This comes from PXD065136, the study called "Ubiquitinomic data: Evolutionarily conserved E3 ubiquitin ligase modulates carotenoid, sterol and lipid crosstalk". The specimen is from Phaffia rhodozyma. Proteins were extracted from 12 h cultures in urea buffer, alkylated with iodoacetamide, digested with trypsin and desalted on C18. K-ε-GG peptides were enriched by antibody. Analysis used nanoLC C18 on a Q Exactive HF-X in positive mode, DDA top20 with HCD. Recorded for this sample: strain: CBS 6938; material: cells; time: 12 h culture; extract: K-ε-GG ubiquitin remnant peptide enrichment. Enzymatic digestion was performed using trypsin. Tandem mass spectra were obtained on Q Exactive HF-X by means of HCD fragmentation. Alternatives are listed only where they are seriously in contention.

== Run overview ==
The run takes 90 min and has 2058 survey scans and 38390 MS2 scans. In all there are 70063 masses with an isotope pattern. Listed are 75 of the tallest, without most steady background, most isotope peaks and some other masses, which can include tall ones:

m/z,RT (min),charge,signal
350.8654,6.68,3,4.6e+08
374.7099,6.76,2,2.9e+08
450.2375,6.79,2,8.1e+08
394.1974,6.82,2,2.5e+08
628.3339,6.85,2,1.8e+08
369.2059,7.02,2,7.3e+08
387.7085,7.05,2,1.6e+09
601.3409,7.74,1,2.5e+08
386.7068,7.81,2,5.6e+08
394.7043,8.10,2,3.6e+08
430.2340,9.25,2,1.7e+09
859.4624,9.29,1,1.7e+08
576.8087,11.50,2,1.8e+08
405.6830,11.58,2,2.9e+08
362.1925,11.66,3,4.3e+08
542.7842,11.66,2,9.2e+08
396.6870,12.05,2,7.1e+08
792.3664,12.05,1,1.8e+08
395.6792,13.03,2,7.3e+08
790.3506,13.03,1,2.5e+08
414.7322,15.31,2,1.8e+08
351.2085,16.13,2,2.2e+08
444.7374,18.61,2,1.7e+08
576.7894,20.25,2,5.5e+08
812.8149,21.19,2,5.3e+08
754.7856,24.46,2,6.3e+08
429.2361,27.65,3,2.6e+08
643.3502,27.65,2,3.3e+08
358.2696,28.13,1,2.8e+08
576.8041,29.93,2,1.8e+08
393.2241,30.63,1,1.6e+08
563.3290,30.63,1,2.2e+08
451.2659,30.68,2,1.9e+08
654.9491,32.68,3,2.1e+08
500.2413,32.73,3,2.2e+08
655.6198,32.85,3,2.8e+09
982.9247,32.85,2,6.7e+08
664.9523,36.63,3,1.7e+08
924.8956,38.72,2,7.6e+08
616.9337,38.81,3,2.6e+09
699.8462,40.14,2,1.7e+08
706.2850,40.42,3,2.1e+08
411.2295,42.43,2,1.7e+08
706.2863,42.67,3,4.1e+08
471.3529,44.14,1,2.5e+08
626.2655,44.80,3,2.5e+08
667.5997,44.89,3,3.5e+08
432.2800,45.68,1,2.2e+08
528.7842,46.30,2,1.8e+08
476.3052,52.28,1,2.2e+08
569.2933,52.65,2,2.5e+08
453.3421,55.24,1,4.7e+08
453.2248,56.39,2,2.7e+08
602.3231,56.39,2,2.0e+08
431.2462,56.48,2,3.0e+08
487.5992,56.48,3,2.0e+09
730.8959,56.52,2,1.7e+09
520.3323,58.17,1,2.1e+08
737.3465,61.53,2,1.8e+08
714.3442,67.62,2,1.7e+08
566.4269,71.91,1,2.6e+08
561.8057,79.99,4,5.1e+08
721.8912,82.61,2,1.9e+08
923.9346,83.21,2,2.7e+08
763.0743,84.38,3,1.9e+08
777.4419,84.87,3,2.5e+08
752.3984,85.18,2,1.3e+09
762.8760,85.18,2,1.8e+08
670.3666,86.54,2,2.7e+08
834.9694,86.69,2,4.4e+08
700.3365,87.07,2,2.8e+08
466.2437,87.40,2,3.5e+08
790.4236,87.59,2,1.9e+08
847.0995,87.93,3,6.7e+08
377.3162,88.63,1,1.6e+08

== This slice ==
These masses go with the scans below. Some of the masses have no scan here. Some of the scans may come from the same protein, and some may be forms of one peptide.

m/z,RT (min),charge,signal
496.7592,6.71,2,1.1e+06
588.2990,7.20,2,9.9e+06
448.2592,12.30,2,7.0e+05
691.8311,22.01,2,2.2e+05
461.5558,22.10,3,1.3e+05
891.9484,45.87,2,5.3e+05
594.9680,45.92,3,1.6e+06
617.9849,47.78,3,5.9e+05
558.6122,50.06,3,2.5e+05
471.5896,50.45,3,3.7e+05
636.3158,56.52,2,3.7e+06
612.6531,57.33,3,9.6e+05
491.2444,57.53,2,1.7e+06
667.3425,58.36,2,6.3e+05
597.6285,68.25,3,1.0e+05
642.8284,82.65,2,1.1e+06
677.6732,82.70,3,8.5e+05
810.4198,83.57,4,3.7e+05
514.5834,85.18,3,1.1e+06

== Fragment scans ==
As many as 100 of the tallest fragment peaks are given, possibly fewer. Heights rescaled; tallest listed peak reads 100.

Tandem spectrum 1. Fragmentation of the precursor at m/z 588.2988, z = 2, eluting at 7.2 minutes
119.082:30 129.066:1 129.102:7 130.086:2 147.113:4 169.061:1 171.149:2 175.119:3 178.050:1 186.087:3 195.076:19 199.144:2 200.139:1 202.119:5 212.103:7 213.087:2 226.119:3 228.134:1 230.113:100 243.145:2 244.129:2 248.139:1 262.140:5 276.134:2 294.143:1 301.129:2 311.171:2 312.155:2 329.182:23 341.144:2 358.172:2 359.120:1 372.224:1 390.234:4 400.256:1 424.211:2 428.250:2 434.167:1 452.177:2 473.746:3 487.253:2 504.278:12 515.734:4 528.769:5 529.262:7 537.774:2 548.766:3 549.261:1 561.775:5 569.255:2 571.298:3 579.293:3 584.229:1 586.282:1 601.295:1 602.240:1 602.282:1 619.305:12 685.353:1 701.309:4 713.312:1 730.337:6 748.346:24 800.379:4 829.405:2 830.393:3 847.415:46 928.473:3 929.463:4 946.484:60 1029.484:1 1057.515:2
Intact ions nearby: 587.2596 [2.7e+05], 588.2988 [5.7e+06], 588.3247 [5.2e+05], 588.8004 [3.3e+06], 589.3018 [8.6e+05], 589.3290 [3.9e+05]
Leading candidate: TQVVEDNKDK
Certainty: 99%
Labelled peaks: y1-H2O at 129.102, y1-NH3 at 130.086, y1 at 147.113, internal VV-CO at 171.149, internal VV at 199.144, internal QV-CO at 200.139, a2 at 202.119, b2-H2O at 212.103, b2-NH3 at 213.087, internal QV at 228.134, b2 at 230.113, internal NK at 243.145, y2-H2O at 244.129, y2 at 262.140, b3-H2O at 311.171, b3-NH3 at 312.155, b3 at 329.182, internal DNK at 358.172, internal EDN at 359.120, y3-H2O at 372.224, y3 at 390.234, a4 at 400.256, y7++ at 424.211, b4 at 428.250, y8++ at 473.746, y4-NH3 at 487.253, y4 at 504.278, y9-H2O++ at 528.769, y9-NH3++ at 529.262, y9++ at 537.774, p-H2O++ at 579.293, y5-H2O at 601.295, y5-NH3 at 602.282, y5 at 619.305, y6-H2O at 730.337, y6 at 748.346, y7-H2O at 829.405, y7-NH3 at 830.393, y7 at 847.415, y8-H2O at 928.473, y8-NH3 at 929.463, y8 at 946.484, b9 at 1029.484, y9-NH3 at 1057.515

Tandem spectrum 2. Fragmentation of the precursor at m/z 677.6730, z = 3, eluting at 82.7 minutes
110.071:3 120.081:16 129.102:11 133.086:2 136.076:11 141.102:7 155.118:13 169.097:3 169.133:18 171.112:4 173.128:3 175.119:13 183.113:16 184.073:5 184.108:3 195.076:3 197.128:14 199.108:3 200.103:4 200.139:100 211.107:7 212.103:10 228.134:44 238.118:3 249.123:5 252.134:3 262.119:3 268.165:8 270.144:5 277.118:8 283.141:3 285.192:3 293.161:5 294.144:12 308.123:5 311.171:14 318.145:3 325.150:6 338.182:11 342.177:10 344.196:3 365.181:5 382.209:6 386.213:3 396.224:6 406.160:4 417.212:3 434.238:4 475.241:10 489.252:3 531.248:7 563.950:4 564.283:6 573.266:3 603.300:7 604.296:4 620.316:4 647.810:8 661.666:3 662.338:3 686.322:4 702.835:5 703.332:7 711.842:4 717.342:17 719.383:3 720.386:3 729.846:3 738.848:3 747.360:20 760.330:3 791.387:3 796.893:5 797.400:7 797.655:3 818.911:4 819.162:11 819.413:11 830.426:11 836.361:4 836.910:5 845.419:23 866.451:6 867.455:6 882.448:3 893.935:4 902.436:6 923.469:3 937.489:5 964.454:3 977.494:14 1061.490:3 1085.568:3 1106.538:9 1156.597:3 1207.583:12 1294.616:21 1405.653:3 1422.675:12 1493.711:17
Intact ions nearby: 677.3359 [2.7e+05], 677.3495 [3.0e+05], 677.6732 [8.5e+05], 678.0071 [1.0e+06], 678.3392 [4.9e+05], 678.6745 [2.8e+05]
Leading candidate: NINPVAQSTEFLNQHYR
Certainty: 99%
Labelled peaks: immonium H at 110.071, immonium F at 120.081, immonium Y at 136.076, internal PV-CO at 169.133, internal VA at 171.112, y1 at 175.119, internal NP-CO at 184.108, internal PV at 197.128, internal AQ at 200.103, a2 at 200.139, b2-NH3 at 211.107, internal NP at 212.103, b2 at 228.134, internal EF-CO at 249.123, internal PVA at 268.165, internal EF at 277.118, internal NPV at 311.171, b3-NH3 at 325.150, y2 at 338.182, b3 at 342.177, internal NPVA at 382.209, internal PVAQ at 396.224, y3 at 475.241, y7++ at 489.252, y14+++ at 563.950, y14+++ isotope at 564.283, y4 at 603.300, y9++ at 604.296, y10++ at 647.810, y11-H2O++ at 702.835, y11-NH3++ at 703.332, y11++ at 711.842, y5 at 717.342, b7-H2O at 719.383, y12-NH3++ at 738.848, y12++ at 747.360, y13++ at 796.893, y13++ isotope at 797.400, y6 at 830.426, y14-NH3++ at 836.910, y14++ at 845.419, y15-NH3++ at 893.935, y15++ at 902.436, y7 at 977.494, y8 at 1106.538, y9 at 1207.583, y10 at 1294.616, y11-NH3 at 1405.653, y11 at 1422.675, y12 at 1493.711

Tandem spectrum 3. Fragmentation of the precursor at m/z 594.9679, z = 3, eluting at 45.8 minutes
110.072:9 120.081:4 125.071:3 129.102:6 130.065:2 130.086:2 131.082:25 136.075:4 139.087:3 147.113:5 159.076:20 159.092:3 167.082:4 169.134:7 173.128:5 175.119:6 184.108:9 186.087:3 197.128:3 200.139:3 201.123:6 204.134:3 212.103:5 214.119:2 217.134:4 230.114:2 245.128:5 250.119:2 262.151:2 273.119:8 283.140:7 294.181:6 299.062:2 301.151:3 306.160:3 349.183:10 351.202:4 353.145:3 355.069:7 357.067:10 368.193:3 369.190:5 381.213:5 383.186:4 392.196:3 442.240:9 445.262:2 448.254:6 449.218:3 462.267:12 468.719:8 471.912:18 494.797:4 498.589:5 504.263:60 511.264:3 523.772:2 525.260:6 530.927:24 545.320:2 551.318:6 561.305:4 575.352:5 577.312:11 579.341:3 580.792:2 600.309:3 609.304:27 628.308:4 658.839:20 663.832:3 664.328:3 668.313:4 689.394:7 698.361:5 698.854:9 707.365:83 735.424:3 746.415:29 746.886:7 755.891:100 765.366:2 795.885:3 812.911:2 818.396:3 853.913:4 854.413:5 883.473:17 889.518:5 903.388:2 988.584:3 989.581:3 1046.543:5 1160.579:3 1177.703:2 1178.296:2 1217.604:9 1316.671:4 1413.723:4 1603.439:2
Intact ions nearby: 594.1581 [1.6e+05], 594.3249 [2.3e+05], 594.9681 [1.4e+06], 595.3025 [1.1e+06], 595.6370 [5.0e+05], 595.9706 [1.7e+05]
Leading candidate: SANPPVGNYHGNIISSR
Certainty: 99%
Labelled peaks: immonium H at 110.072, a2 at 131.082, immonium Y at 136.075, b2 at 159.076, internal PV-CO at 169.134, internal IS-CO at 173.128, y1 at 175.119, internal NP-CO at 184.108, internal AN at 186.087, internal PV at 197.128, internal IS at 201.123, internal NP at 212.103, a3 at 245.128, y2 at 262.151, b3 at 273.119, internal ANP at 283.140, internal PPV at 294.181, y3 at 349.183, internal PPVG at 351.202, b4-NH3 at 353.145, internal PVGN at 368.193, y8++ at 442.240, b5-H2O at 449.218, y4 at 462.267, y14+++ at 504.263, y9++ at 523.772, y5 at 575.352, y10++ at 580.792, y11++ at 609.304, internal PPVGNY at 628.308, y12++ at 658.839, internal PVGNYH at 668.313, y6 at 689.394, y13-H2O++ at 698.361, y13-NH3++ at 698.854, y13++ at 707.365, y7 at 746.415, y14-H2O++ at 746.886, y14++ at 755.891, b16-H2O++ at 795.885, y15++ at 812.911, y8 at 883.473, y9 at 1046.543, y10 at 1160.579, y11 at 1217.604, y12 at 1316.671, y13 at 1413.723

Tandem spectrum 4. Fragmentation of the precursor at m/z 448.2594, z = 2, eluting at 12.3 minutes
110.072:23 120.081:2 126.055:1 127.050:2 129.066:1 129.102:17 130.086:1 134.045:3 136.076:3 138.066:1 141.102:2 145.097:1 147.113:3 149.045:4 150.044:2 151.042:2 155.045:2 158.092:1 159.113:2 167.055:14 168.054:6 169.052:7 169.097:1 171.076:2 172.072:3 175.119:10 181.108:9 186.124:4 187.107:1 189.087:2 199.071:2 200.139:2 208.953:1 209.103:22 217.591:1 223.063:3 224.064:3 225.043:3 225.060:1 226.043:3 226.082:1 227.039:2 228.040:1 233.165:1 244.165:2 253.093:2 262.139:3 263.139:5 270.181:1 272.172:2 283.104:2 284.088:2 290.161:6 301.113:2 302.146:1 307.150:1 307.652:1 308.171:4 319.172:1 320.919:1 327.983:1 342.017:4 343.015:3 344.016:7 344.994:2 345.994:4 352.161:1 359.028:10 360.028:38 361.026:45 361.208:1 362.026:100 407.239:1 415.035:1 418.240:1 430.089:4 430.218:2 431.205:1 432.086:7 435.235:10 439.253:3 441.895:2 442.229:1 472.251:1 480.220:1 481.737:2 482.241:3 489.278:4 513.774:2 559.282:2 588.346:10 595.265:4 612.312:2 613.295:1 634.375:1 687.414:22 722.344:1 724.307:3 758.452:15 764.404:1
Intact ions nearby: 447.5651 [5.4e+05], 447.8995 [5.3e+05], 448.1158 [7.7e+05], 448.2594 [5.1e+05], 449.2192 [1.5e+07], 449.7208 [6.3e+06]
Leading candidate: HAVVAVGSR
Certainty: 99%
Labelled peaks: immonium H at 110.072, y1-NH3 at 158.092, y1 at 175.119, a2 at 181.108, b2 at 209.103, internal AVV at 270.181, b3-H2O at 290.161, y3-NH3 at 302.146, b3 at 308.171, y3 at 319.172, b4 at 407.239, y4 at 418.240, p-H2O++ at 439.253, y5-NH3 at 472.251, y5 at 489.278, y6 at 588.346, y7 at 687.414, y8 at 758.452

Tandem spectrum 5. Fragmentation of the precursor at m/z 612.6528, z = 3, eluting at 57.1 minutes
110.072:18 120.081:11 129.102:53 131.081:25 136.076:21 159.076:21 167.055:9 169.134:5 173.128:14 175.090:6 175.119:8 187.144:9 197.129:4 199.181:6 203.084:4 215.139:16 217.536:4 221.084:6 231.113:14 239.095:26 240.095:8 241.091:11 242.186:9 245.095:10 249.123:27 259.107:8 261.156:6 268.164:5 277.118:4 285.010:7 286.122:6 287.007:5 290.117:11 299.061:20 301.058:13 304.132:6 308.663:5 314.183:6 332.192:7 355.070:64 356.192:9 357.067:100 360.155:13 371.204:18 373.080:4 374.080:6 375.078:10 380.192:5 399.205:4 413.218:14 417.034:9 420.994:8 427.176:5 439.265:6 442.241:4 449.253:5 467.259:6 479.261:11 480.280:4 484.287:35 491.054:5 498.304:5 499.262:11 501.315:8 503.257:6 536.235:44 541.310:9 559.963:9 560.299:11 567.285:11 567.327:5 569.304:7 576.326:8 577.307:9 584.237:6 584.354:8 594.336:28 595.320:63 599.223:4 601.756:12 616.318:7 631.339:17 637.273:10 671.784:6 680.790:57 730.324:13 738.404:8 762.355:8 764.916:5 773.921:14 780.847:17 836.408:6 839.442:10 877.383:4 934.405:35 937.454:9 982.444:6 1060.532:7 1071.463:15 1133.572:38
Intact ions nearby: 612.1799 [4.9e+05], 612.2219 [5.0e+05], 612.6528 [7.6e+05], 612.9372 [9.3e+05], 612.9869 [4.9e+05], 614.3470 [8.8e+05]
Leading candidate: SAMATIKPVTGYHFAGGK
Certainty: 99%
Labelled peaks: immonium H at 110.072, immonium F at 120.081, y1-H2O at 129.102, y3++ at 131.081, immonium Y at 136.076, b2 at 159.076, y3 at 261.156, b3 at 290.117, y6++ at 308.663, y4-H2O at 314.183, y4 at 332.192, y5 at 479.261, y16+++ at 559.963, y16+++ isotope at 560.299, y11++ at 567.285, y6 at 616.318, y12++ at 631.339, y14++ at 738.404, y7-NH3 at 762.355, y15-H2O++ at 764.916, y15++ at 773.921, y8 at 836.408, y16++ at 839.442, y9 at 937.454, y11 at 1133.572

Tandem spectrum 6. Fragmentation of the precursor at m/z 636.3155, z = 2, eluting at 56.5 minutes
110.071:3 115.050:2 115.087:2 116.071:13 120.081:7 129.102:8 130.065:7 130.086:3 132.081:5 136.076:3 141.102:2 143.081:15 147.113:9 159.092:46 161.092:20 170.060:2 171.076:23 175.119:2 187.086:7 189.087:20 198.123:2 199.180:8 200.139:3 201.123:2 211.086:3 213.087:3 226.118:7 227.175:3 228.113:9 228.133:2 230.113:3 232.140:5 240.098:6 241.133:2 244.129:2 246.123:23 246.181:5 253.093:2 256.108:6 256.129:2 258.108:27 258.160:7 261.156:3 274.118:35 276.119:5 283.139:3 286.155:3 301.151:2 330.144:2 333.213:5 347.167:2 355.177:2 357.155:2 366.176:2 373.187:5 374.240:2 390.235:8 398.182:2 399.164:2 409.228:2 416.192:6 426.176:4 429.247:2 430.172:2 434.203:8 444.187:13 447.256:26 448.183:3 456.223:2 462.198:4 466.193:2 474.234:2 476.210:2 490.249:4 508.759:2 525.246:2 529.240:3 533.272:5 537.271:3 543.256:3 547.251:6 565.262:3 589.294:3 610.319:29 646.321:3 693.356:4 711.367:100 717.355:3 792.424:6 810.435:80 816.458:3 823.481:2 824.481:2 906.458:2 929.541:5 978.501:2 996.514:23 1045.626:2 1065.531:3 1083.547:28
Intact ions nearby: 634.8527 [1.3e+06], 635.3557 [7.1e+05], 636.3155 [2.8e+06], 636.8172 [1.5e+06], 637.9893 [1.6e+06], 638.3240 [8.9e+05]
Leading candidate: STSWVTYGGSVK
Certainty: 99%
Labelled peaks: internal GG at 115.050, y1-H2O at 129.102, y1-NH3 at 130.086, immonium Y at 136.076, y1 at 147.113, immonium W at 159.092, a2 at 161.092, b2-H2O at 171.076, b2 at 189.087, internal VT at 201.123, internal GSV-H2O at 226.118, internal GSV at 244.129, internal SW-CO at 246.123, y2 at 246.181, internal SW-H2O at 256.108, b3-H2O at 258.108, internal WV-CO at 258.160, internal SW at 274.118, b3 at 276.119, internal WV at 286.155, internal GGSV at 301.151, y3 at 333.213, internal SWV-H2O at 355.177, internal SWV at 373.187, y4 at 390.235, y5-H2O at 429.247, a4 at 434.203, b4-H2O at 444.187, y5 at 447.256, b4 at 462.198, internal TSWV at 474.234, y9-NH3++ at 490.249, y10-H2O++ at 533.272, b5-H2O at 543.256, y6 at 610.319, y7-H2O at 693.356, y7 at 711.367, y8-H2O at 792.424, y8 at 810.435, y9-H2O at 978.501, y9 at 996.514, y10-H2O at 1065.531, y10 at 1083.547

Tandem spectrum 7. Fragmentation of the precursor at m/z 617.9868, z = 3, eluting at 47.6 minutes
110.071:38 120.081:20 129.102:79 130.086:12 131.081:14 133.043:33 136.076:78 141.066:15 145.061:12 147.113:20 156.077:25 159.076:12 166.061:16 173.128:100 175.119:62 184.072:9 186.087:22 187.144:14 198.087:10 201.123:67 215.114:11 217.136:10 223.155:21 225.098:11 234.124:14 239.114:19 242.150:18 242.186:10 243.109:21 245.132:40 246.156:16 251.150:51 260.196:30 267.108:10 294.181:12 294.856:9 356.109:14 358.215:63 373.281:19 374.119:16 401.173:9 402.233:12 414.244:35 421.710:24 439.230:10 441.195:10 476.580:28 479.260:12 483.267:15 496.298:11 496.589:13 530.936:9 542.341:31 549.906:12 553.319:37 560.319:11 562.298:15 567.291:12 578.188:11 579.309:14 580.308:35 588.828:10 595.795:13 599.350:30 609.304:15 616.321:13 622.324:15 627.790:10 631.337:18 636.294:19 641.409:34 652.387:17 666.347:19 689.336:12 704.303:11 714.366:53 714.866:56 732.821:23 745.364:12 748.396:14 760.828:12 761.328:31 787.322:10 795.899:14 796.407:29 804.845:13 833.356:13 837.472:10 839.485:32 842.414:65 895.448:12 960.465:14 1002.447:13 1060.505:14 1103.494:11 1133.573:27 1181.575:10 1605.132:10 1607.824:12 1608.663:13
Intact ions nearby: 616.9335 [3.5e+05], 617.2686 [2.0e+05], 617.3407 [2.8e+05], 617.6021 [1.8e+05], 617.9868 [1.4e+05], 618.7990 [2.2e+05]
Relative to scan 5, this peptide measures about 16.00 Da heavier. Shared peaks include scan 5's b2, y3++, y5, y6, y11, y11++ and y12++.
Leading candidate: SAM[Oxidation]ATIKPVTGYHFAGGK
Certainty: 90%
Labelled peaks: immonium H at 110.071, immonium F at 120.081, y1-H2O at 129.102, y1-NH3 at 130.086, y3++ at 131.081, immonium Y at 136.076, b2-H2O at 141.066, y1 at 147.113, b2 at 159.076, y5 at 479.260, y11++ at 567.291, y6 at 616.321, y12++ at 631.337, b15++ at 796.407, y11 at 1133.573

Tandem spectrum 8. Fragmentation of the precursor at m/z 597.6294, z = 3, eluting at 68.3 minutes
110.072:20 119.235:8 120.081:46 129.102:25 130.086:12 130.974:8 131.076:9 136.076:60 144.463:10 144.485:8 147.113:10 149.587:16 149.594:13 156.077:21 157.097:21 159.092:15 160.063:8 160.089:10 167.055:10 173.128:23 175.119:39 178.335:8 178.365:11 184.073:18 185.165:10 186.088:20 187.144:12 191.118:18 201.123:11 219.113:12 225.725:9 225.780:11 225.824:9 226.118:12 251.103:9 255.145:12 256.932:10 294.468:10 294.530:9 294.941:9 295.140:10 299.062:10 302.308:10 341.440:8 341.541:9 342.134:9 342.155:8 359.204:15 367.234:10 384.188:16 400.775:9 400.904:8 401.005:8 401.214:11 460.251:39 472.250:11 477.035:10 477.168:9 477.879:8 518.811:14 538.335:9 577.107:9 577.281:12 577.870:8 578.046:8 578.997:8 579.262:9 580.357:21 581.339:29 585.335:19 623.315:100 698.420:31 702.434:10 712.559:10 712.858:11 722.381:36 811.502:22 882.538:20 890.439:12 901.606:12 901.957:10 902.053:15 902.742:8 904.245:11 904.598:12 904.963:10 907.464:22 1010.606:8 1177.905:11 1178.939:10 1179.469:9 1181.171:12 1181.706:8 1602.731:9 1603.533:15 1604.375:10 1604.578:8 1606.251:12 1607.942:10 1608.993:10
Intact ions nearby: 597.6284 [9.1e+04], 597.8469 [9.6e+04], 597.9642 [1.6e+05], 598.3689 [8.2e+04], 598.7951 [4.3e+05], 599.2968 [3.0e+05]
Leading candidate: FASYQSSIGQVYTSPR
Certainty: 90%
Labelled peaks: immonium F at 120.081, immonium Y at 136.076, y1 at 175.119, a2 at 191.118, b2 at 219.113, y2-NH3 at 255.145, y3 at 359.204, y4 at 460.251, y5 at 623.315, y6 at 722.381, y8-NH3 at 890.439, y8 at 907.464

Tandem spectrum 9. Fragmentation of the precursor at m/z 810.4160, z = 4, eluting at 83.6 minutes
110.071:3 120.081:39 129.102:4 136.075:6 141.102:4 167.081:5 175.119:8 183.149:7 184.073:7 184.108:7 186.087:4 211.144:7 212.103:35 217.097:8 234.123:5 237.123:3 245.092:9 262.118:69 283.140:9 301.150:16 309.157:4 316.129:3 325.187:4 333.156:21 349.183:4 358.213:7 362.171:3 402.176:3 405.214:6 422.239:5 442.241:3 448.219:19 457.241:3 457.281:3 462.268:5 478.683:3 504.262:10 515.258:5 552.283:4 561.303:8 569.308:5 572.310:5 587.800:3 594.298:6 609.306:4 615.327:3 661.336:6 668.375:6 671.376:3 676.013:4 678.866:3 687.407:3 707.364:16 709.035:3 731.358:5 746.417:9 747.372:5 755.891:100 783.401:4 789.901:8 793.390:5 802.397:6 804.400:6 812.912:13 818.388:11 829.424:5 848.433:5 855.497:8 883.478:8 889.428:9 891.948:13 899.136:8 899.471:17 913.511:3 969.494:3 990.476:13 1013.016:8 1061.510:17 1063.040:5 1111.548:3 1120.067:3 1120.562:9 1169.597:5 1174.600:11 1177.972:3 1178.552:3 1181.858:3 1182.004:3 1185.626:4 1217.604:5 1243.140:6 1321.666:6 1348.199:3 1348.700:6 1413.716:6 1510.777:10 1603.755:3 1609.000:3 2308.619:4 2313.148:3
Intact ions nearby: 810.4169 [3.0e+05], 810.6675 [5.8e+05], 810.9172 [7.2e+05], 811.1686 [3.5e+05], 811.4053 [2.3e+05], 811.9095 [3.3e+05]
Compared with scan 3, the neutral mass is about 1455.75 Da heavier. Recurring here: that scan's y8++, y11, y11++, y13, y13++, y14++, y14+++ and y15++.
Leading candidate: FNAPNPLFVDVK[GG]SANPPVGNYHGNIISSR
Certainty: 99%
Labelled peaks: immonium H at 110.071, immonium F at 120.081, immonium Y at 136.075, y1 at 175.119, internal PL-CO at 183.149, internal PN-CO at 184.108, internal NA at 186.087, internal PL at 211.144, internal PN at 212.103, a2 at 234.123, b2-NH3 at 245.092, b2 at 262.118, internal NAP at 283.140, internal PNP at 309.157, b3-NH3 at 316.129, internal NPL at 325.187, b3 at 333.156, y3 at 349.183, internal PLF at 358.213, internal FVD at 362.171, internal PNPL at 422.239, y8++ at 442.241, internal DVK[GG] at 457.241, internal PLFV at 457.281, y4 at 462.268, y14+++ at 504.262, y9-NH3++ at 515.258, internal PNPLF at 569.308, internal PLFVD at 572.310, y11++ at 609.306, internal PNPLFV at 668.375, internal PLFVDV at 671.376, y13++ at 707.364, y7 at 746.417, y14-NH3++ at 747.372, y14++ at 755.891, y15-NH3++ at 804.400, y15++ at 812.912, y16++ at 848.433, y8 at 883.478, y17++ at 891.948, y24+++ at 899.136, y24+++ isotope at 899.471, y26+++ at 969.494, y18++ at 1013.016, y20-NH3++ at 1111.548, y20++ at 1120.067, y21++ at 1169.597, y11 at 1217.604, y22++ at 1243.140, y24++ at 1348.199, y24++ isotope at 1348.700, y13 at 1413.716, y14 at 1510.777

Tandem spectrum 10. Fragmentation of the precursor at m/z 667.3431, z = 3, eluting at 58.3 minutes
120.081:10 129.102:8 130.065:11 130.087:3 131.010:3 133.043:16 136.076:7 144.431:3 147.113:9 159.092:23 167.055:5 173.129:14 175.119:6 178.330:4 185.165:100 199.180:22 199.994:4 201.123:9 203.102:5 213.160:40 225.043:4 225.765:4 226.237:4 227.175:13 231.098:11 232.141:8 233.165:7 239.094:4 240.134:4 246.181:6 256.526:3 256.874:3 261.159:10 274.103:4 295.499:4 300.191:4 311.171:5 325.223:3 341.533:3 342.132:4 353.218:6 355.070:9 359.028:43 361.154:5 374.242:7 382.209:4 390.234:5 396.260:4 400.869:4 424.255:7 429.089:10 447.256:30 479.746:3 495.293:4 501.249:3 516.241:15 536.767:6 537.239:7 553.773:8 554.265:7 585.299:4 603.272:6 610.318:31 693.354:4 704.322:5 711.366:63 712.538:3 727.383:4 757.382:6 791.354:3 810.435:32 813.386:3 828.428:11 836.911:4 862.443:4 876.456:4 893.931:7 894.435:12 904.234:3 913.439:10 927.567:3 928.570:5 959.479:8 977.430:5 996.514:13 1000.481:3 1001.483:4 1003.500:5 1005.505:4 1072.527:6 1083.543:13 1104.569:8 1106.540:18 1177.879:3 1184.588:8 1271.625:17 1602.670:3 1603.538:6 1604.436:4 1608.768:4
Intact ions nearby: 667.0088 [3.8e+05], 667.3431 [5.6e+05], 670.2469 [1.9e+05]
Leading candidate: IVSGEK[GG]STSWVTYGGSVK as its M+1 isotope
Certainty: 99%
Labelled peaks: y1-H2O at 129.102, y1-NH3 at 130.087, immonium Y at 136.076, y1 at 147.113, immonium W at 159.092, internal VT-CO at 173.129, a2 at 185.165, internal VT at 201.123, b2 at 213.160, y2 at 246.181, internal SGE at 274.103, b3 at 300.191, y4 at 390.234, y5 at 447.256, internal SGEK[GG] at 516.241, y6 at 610.318, y7-H2O at 693.354, y7 at 711.366, y13++ at 757.382, y8 at 810.435, y14-NH3++ at 813.386, y16++ at 893.931, y16++ isotope at 894.435, y9 at 996.514, b9 at 1003.500, y10 at 1083.543, y11 at 1184.588, y12 at 1271.625

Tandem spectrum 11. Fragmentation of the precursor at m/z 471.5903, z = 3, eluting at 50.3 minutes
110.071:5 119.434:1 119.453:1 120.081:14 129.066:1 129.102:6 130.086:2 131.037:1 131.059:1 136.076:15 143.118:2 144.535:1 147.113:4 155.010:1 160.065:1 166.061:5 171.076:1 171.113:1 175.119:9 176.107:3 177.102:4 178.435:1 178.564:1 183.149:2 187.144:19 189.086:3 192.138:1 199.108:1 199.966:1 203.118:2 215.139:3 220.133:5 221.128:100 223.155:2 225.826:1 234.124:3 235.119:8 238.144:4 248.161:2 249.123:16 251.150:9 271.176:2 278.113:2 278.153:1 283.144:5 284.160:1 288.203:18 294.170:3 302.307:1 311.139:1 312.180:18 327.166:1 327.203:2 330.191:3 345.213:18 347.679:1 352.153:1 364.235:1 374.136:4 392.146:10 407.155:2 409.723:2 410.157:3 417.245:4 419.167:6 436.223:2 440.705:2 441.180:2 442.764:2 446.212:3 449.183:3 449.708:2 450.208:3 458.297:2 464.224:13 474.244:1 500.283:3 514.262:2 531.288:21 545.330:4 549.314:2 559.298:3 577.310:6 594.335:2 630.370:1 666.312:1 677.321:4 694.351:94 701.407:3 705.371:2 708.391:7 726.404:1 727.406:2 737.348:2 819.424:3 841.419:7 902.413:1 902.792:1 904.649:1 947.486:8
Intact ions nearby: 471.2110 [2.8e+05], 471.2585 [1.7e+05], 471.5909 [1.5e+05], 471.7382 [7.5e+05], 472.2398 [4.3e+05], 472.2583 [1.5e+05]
Leading candidate: HPTAGLQYSLPTK
Certainty: 99%
Labelled peaks: immonium H at 110.071, y1-H2O at 129.102, y1-NH3 at 130.086, immonium Y at 136.076, y1 at 147.113, b2 at 235.119, y2 at 248.161, y3-H2O at 327.203, y3 at 345.213, y7-H2O++ at 409.723, b5-H2O at 446.212, y4 at 458.297, b5 at 464.224, y5 at 545.330, a6 at 549.314, b6-H2O at 559.298, b6 at 577.310, b7 at 705.371, y6 at 708.391, y7-NH3 at 819.424

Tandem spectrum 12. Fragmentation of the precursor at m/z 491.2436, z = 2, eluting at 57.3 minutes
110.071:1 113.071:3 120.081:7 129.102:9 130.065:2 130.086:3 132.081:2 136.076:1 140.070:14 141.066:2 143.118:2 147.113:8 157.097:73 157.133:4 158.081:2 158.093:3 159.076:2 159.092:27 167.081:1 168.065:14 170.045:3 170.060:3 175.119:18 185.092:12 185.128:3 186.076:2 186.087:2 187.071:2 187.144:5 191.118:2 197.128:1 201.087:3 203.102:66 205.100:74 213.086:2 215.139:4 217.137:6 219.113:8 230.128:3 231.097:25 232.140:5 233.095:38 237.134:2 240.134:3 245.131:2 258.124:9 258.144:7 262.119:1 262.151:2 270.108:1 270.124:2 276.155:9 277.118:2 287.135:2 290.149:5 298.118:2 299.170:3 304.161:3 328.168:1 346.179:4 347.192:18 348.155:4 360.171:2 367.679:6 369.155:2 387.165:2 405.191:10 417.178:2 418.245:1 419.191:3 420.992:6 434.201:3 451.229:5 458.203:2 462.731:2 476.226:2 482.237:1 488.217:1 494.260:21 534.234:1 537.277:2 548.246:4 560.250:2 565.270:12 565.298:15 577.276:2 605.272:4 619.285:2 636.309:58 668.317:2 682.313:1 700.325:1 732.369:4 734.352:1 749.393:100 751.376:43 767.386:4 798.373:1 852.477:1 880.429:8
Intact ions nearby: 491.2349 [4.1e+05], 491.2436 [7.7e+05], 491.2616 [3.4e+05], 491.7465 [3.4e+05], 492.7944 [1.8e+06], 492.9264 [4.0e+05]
Leading candidate: TMLANFER
Certainty: 99%
Labelled peaks: immonium F at 120.081, y1-NH3 at 158.093, y1 at 175.119, a2 at 205.100, b2 at 233.095, y2-NH3 at 287.135, internal LAN at 299.170, y2 at 304.161, b3-H2O at 328.168, b3 at 346.179, y3-NH3 at 434.201, y3 at 451.229, p-H2O++ at 482.237, y4-NH3 at 548.246, y4 at 565.270, y5-NH3 at 619.285, y5 at 636.309, y6-NH3 at 732.369, y6 at 749.393, y7 at 880.429

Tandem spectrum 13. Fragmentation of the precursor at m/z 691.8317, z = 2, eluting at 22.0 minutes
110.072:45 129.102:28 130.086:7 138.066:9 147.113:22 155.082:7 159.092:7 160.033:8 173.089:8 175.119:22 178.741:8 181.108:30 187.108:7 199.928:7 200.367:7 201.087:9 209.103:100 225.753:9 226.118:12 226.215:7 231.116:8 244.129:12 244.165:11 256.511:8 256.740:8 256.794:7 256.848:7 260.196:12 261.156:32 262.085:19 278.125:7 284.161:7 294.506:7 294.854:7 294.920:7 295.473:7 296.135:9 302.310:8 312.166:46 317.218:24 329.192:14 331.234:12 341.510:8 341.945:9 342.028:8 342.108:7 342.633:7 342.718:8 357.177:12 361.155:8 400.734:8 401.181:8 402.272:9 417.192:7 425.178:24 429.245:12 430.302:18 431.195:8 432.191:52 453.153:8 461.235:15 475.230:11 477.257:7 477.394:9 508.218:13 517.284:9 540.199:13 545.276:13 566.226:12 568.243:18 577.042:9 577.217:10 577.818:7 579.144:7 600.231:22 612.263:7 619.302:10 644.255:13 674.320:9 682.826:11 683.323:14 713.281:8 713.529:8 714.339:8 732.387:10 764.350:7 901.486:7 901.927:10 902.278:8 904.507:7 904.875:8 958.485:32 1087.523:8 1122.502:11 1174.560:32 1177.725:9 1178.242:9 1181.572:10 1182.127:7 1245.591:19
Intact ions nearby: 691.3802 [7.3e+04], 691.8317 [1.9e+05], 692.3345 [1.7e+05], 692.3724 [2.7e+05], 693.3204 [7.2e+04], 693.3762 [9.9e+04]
Leading candidate: HASEPELSAAENK
Certainty: 99%
Labelled peaks: immonium H at 110.072, y1-H2O at 129.102, y1-NH3 at 130.086, y1 at 147.113, a2 at 181.108, b2 at 209.103, y2-NH3 at 244.129, y2 at 261.156, b3-H2O at 278.125, b3 at 296.135, b8-H2O++ at 417.192, b4 at 425.178, y4 at 461.235, y6 at 619.302, p-H2O++ at 682.826, p-NH3++ at 683.323, y7 at 732.387, b7 at 764.350, y9 at 958.485, y10 at 1087.523, b11 at 1122.502, y11 at 1174.560, y12 at 1245.591

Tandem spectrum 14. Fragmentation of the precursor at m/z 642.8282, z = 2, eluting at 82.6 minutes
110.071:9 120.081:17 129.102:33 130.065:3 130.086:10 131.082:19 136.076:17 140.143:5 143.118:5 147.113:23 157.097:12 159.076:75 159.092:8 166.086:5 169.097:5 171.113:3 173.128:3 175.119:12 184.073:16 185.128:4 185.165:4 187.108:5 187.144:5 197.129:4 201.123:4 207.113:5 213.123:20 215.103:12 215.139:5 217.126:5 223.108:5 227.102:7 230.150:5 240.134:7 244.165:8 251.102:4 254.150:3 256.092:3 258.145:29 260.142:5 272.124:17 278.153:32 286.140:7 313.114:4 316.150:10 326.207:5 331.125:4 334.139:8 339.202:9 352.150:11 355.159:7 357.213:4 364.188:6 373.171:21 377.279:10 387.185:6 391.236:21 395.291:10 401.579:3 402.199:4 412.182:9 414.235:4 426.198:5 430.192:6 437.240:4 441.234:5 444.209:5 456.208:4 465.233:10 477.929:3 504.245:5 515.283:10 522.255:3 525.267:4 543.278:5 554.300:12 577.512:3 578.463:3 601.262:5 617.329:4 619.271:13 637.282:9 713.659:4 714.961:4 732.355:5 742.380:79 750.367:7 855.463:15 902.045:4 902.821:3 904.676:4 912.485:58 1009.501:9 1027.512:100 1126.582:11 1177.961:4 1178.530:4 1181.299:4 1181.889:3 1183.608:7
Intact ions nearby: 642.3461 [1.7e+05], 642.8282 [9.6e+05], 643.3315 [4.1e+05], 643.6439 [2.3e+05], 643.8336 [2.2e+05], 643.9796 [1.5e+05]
Leading candidate: TGVDGITSYIMK
Certainty: 99%
Labelled peaks: y1-H2O at 129.102, y1-NH3 at 130.086, a2 at 131.082, immonium Y at 136.076, internal GI-CO at 143.118, y1 at 147.113, internal GV at 157.097, b2 at 159.076, internal GI at 171.113, internal VD-CO at 187.108, internal IT-CO at 187.144, internal IT-H2O at 197.129, internal VD at 215.103, internal IT at 215.139, internal SY-CO at 223.108, a3 at 230.150, b3-H2O at 240.134, internal SY at 251.102, b3 at 258.145, y2-H2O at 260.142, internal GVD at 272.124, y2 at 278.153, internal DGI at 286.140, internal TSY-H2O at 334.139, internal TSY at 352.150, b4-H2O at 355.159, internal SYI at 364.188, b4 at 373.171, internal DGIT at 387.185, y3 at 391.236, a5 at 402.199, b5-H2O at 412.182, b5 at 430.192, internal ITSY at 465.233, a6 at 515.283, b6-H2O at 525.267, b6 at 543.278, y4 at 554.300, y6 at 742.380, y7 at 855.463, y8 at 912.485, y9-H2O at 1009.501, y9 at 1027.512, y10 at 1126.582, y11 at 1183.608

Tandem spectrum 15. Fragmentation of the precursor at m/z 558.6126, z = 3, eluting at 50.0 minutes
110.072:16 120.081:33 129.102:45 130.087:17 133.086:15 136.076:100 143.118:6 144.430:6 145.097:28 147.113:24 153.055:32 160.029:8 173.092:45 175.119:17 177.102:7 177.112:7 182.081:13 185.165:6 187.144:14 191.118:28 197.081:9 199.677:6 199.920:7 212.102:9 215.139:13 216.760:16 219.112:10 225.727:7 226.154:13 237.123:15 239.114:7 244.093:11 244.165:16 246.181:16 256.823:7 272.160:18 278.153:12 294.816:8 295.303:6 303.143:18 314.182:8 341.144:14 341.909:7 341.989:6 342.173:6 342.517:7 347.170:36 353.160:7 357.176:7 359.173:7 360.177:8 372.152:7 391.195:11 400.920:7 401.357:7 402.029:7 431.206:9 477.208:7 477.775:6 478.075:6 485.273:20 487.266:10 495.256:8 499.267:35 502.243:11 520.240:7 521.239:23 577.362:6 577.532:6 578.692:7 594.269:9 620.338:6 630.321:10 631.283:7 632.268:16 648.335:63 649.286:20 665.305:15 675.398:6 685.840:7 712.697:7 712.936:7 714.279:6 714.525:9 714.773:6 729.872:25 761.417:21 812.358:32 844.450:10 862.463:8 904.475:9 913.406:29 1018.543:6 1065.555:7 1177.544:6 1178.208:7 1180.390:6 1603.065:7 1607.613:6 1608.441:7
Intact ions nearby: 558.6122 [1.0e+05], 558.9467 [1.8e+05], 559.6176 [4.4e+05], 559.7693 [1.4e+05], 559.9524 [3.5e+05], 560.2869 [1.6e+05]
Leading candidate: KPSTAYLTYQNEMK
Certainty: 99%
Labelled peaks: y1-H2O at 129.102, y1-NH3 at 130.087, immonium Y at 136.076, y1 at 147.113, b2 at 226.154, y2 at 278.153, internal PSTA at 357.176, internal QNE at 372.152, b5 at 485.273, internal PSTAY at 520.240, y4 at 521.239, a6 at 620.338, b6-H2O at 630.321, y5-H2O at 631.283, y5-NH3 at 632.268, b6 at 648.335, b7 at 761.417, y6 at 812.358, b8-H2O at 844.450, b8 at 862.463, y7 at 913.406

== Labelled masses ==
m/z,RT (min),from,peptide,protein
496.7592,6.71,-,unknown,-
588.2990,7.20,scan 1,TQVVEDNKDK,HMG box-containing protein (A0A0F7SM02)
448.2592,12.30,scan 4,HAVVAVGSR,"D-xylose 1-dehydrogenase (NADP(+), D-xylono-1,5-lactone-forming) (A0A0F7SK39)"
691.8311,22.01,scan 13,HASEPELSAAENK,HMG box-containing protein (A0A0F7SM02)
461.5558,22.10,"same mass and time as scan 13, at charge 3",HASEPELSAAENK,HMG box-containing protein (A0A0F7SM02)
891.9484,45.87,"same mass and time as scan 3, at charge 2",SANPPVGNYHGNIISSR,"Mitochondrial ribosomal protein MRP51, fungi (A0A0F7SKT7)"
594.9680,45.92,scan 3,SANPPVGNYHGNIISSR,"Mitochondrial ribosomal protein MRP51, fungi (A0A0F7SKT7)"
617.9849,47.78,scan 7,SAM[Oxidation]ATIKPVTGYHFAGGK,"Mitochondrial ribosomal protein MRP51, fungi (A0A0F7SKT7)"
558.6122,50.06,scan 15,KPSTAYLTYQNEMK,HMG box-containing protein (A0A0F7SM02)
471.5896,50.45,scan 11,HPTAGLQYSLPTK,"Mitochondrial ribosomal protein MRP51, fungi (A0A0F7SKT7)"
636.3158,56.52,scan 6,STSWVTYGGSVK,"Mitochondrial ribosomal protein MRP51, fungi (A0A0F7SKT7)"
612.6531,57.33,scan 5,SAMATIKPVTGYHFAGGK,"Mitochondrial ribosomal protein MRP51, fungi (A0A0F7SKT7)"
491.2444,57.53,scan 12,TMLANFER,"Mitochondrial ribosomal protein MRP51, fungi (A0A0F7SKT7)"
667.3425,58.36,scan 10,IVSGEK[GG]STSWVTYGGSVK as its M+1 isotope,"Mitochondrial ribosomal protein MRP51, fungi (A0A0F7SKT7)"
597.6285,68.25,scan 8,FASYQSSIGQVYTSPR,"Mitochondrial ribosomal protein MRP51, fungi (A0A0F7SKT7)"
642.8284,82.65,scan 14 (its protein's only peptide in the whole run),TGVDGITSYIMK,"D-xylose 1-dehydrogenase (NADP(+), D-xylono-1,5-lactone-forming) (A0A0F7SVZ3) (rests on one peptide)"
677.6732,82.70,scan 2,NINPVAQSTEFLNQHYR,"Mitochondrial ribosomal protein MRP51, fungi (A0A0F7SKT7)"
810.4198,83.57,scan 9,FNAPNPLFVDVK[GG]SANPPVGNYHGNIISSR,"Mitochondrial ribosomal protein MRP51, fungi (A0A0F7SKT7)"
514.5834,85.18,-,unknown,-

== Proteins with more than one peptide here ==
- Scans 1, 13 and 15: 3 peptides of HMG box-containing protein (A0A0F7SM02, Phaffia rhodozyma). These scans cover residues 30-42 and 60-83 of its 181 residues.
- Scans 2, 3, 5, 6, 7, 8, 9, 10, 11 and 12: 9 peptides of Mitochondrial ribosomal protein MRP51, fungi (A0A0F7SKT7, Phaffia rhodozyma). These scans cover residues 19-34, 101-118, 192-199, 227-243, 259-289 and 378-406 of its 470 residues.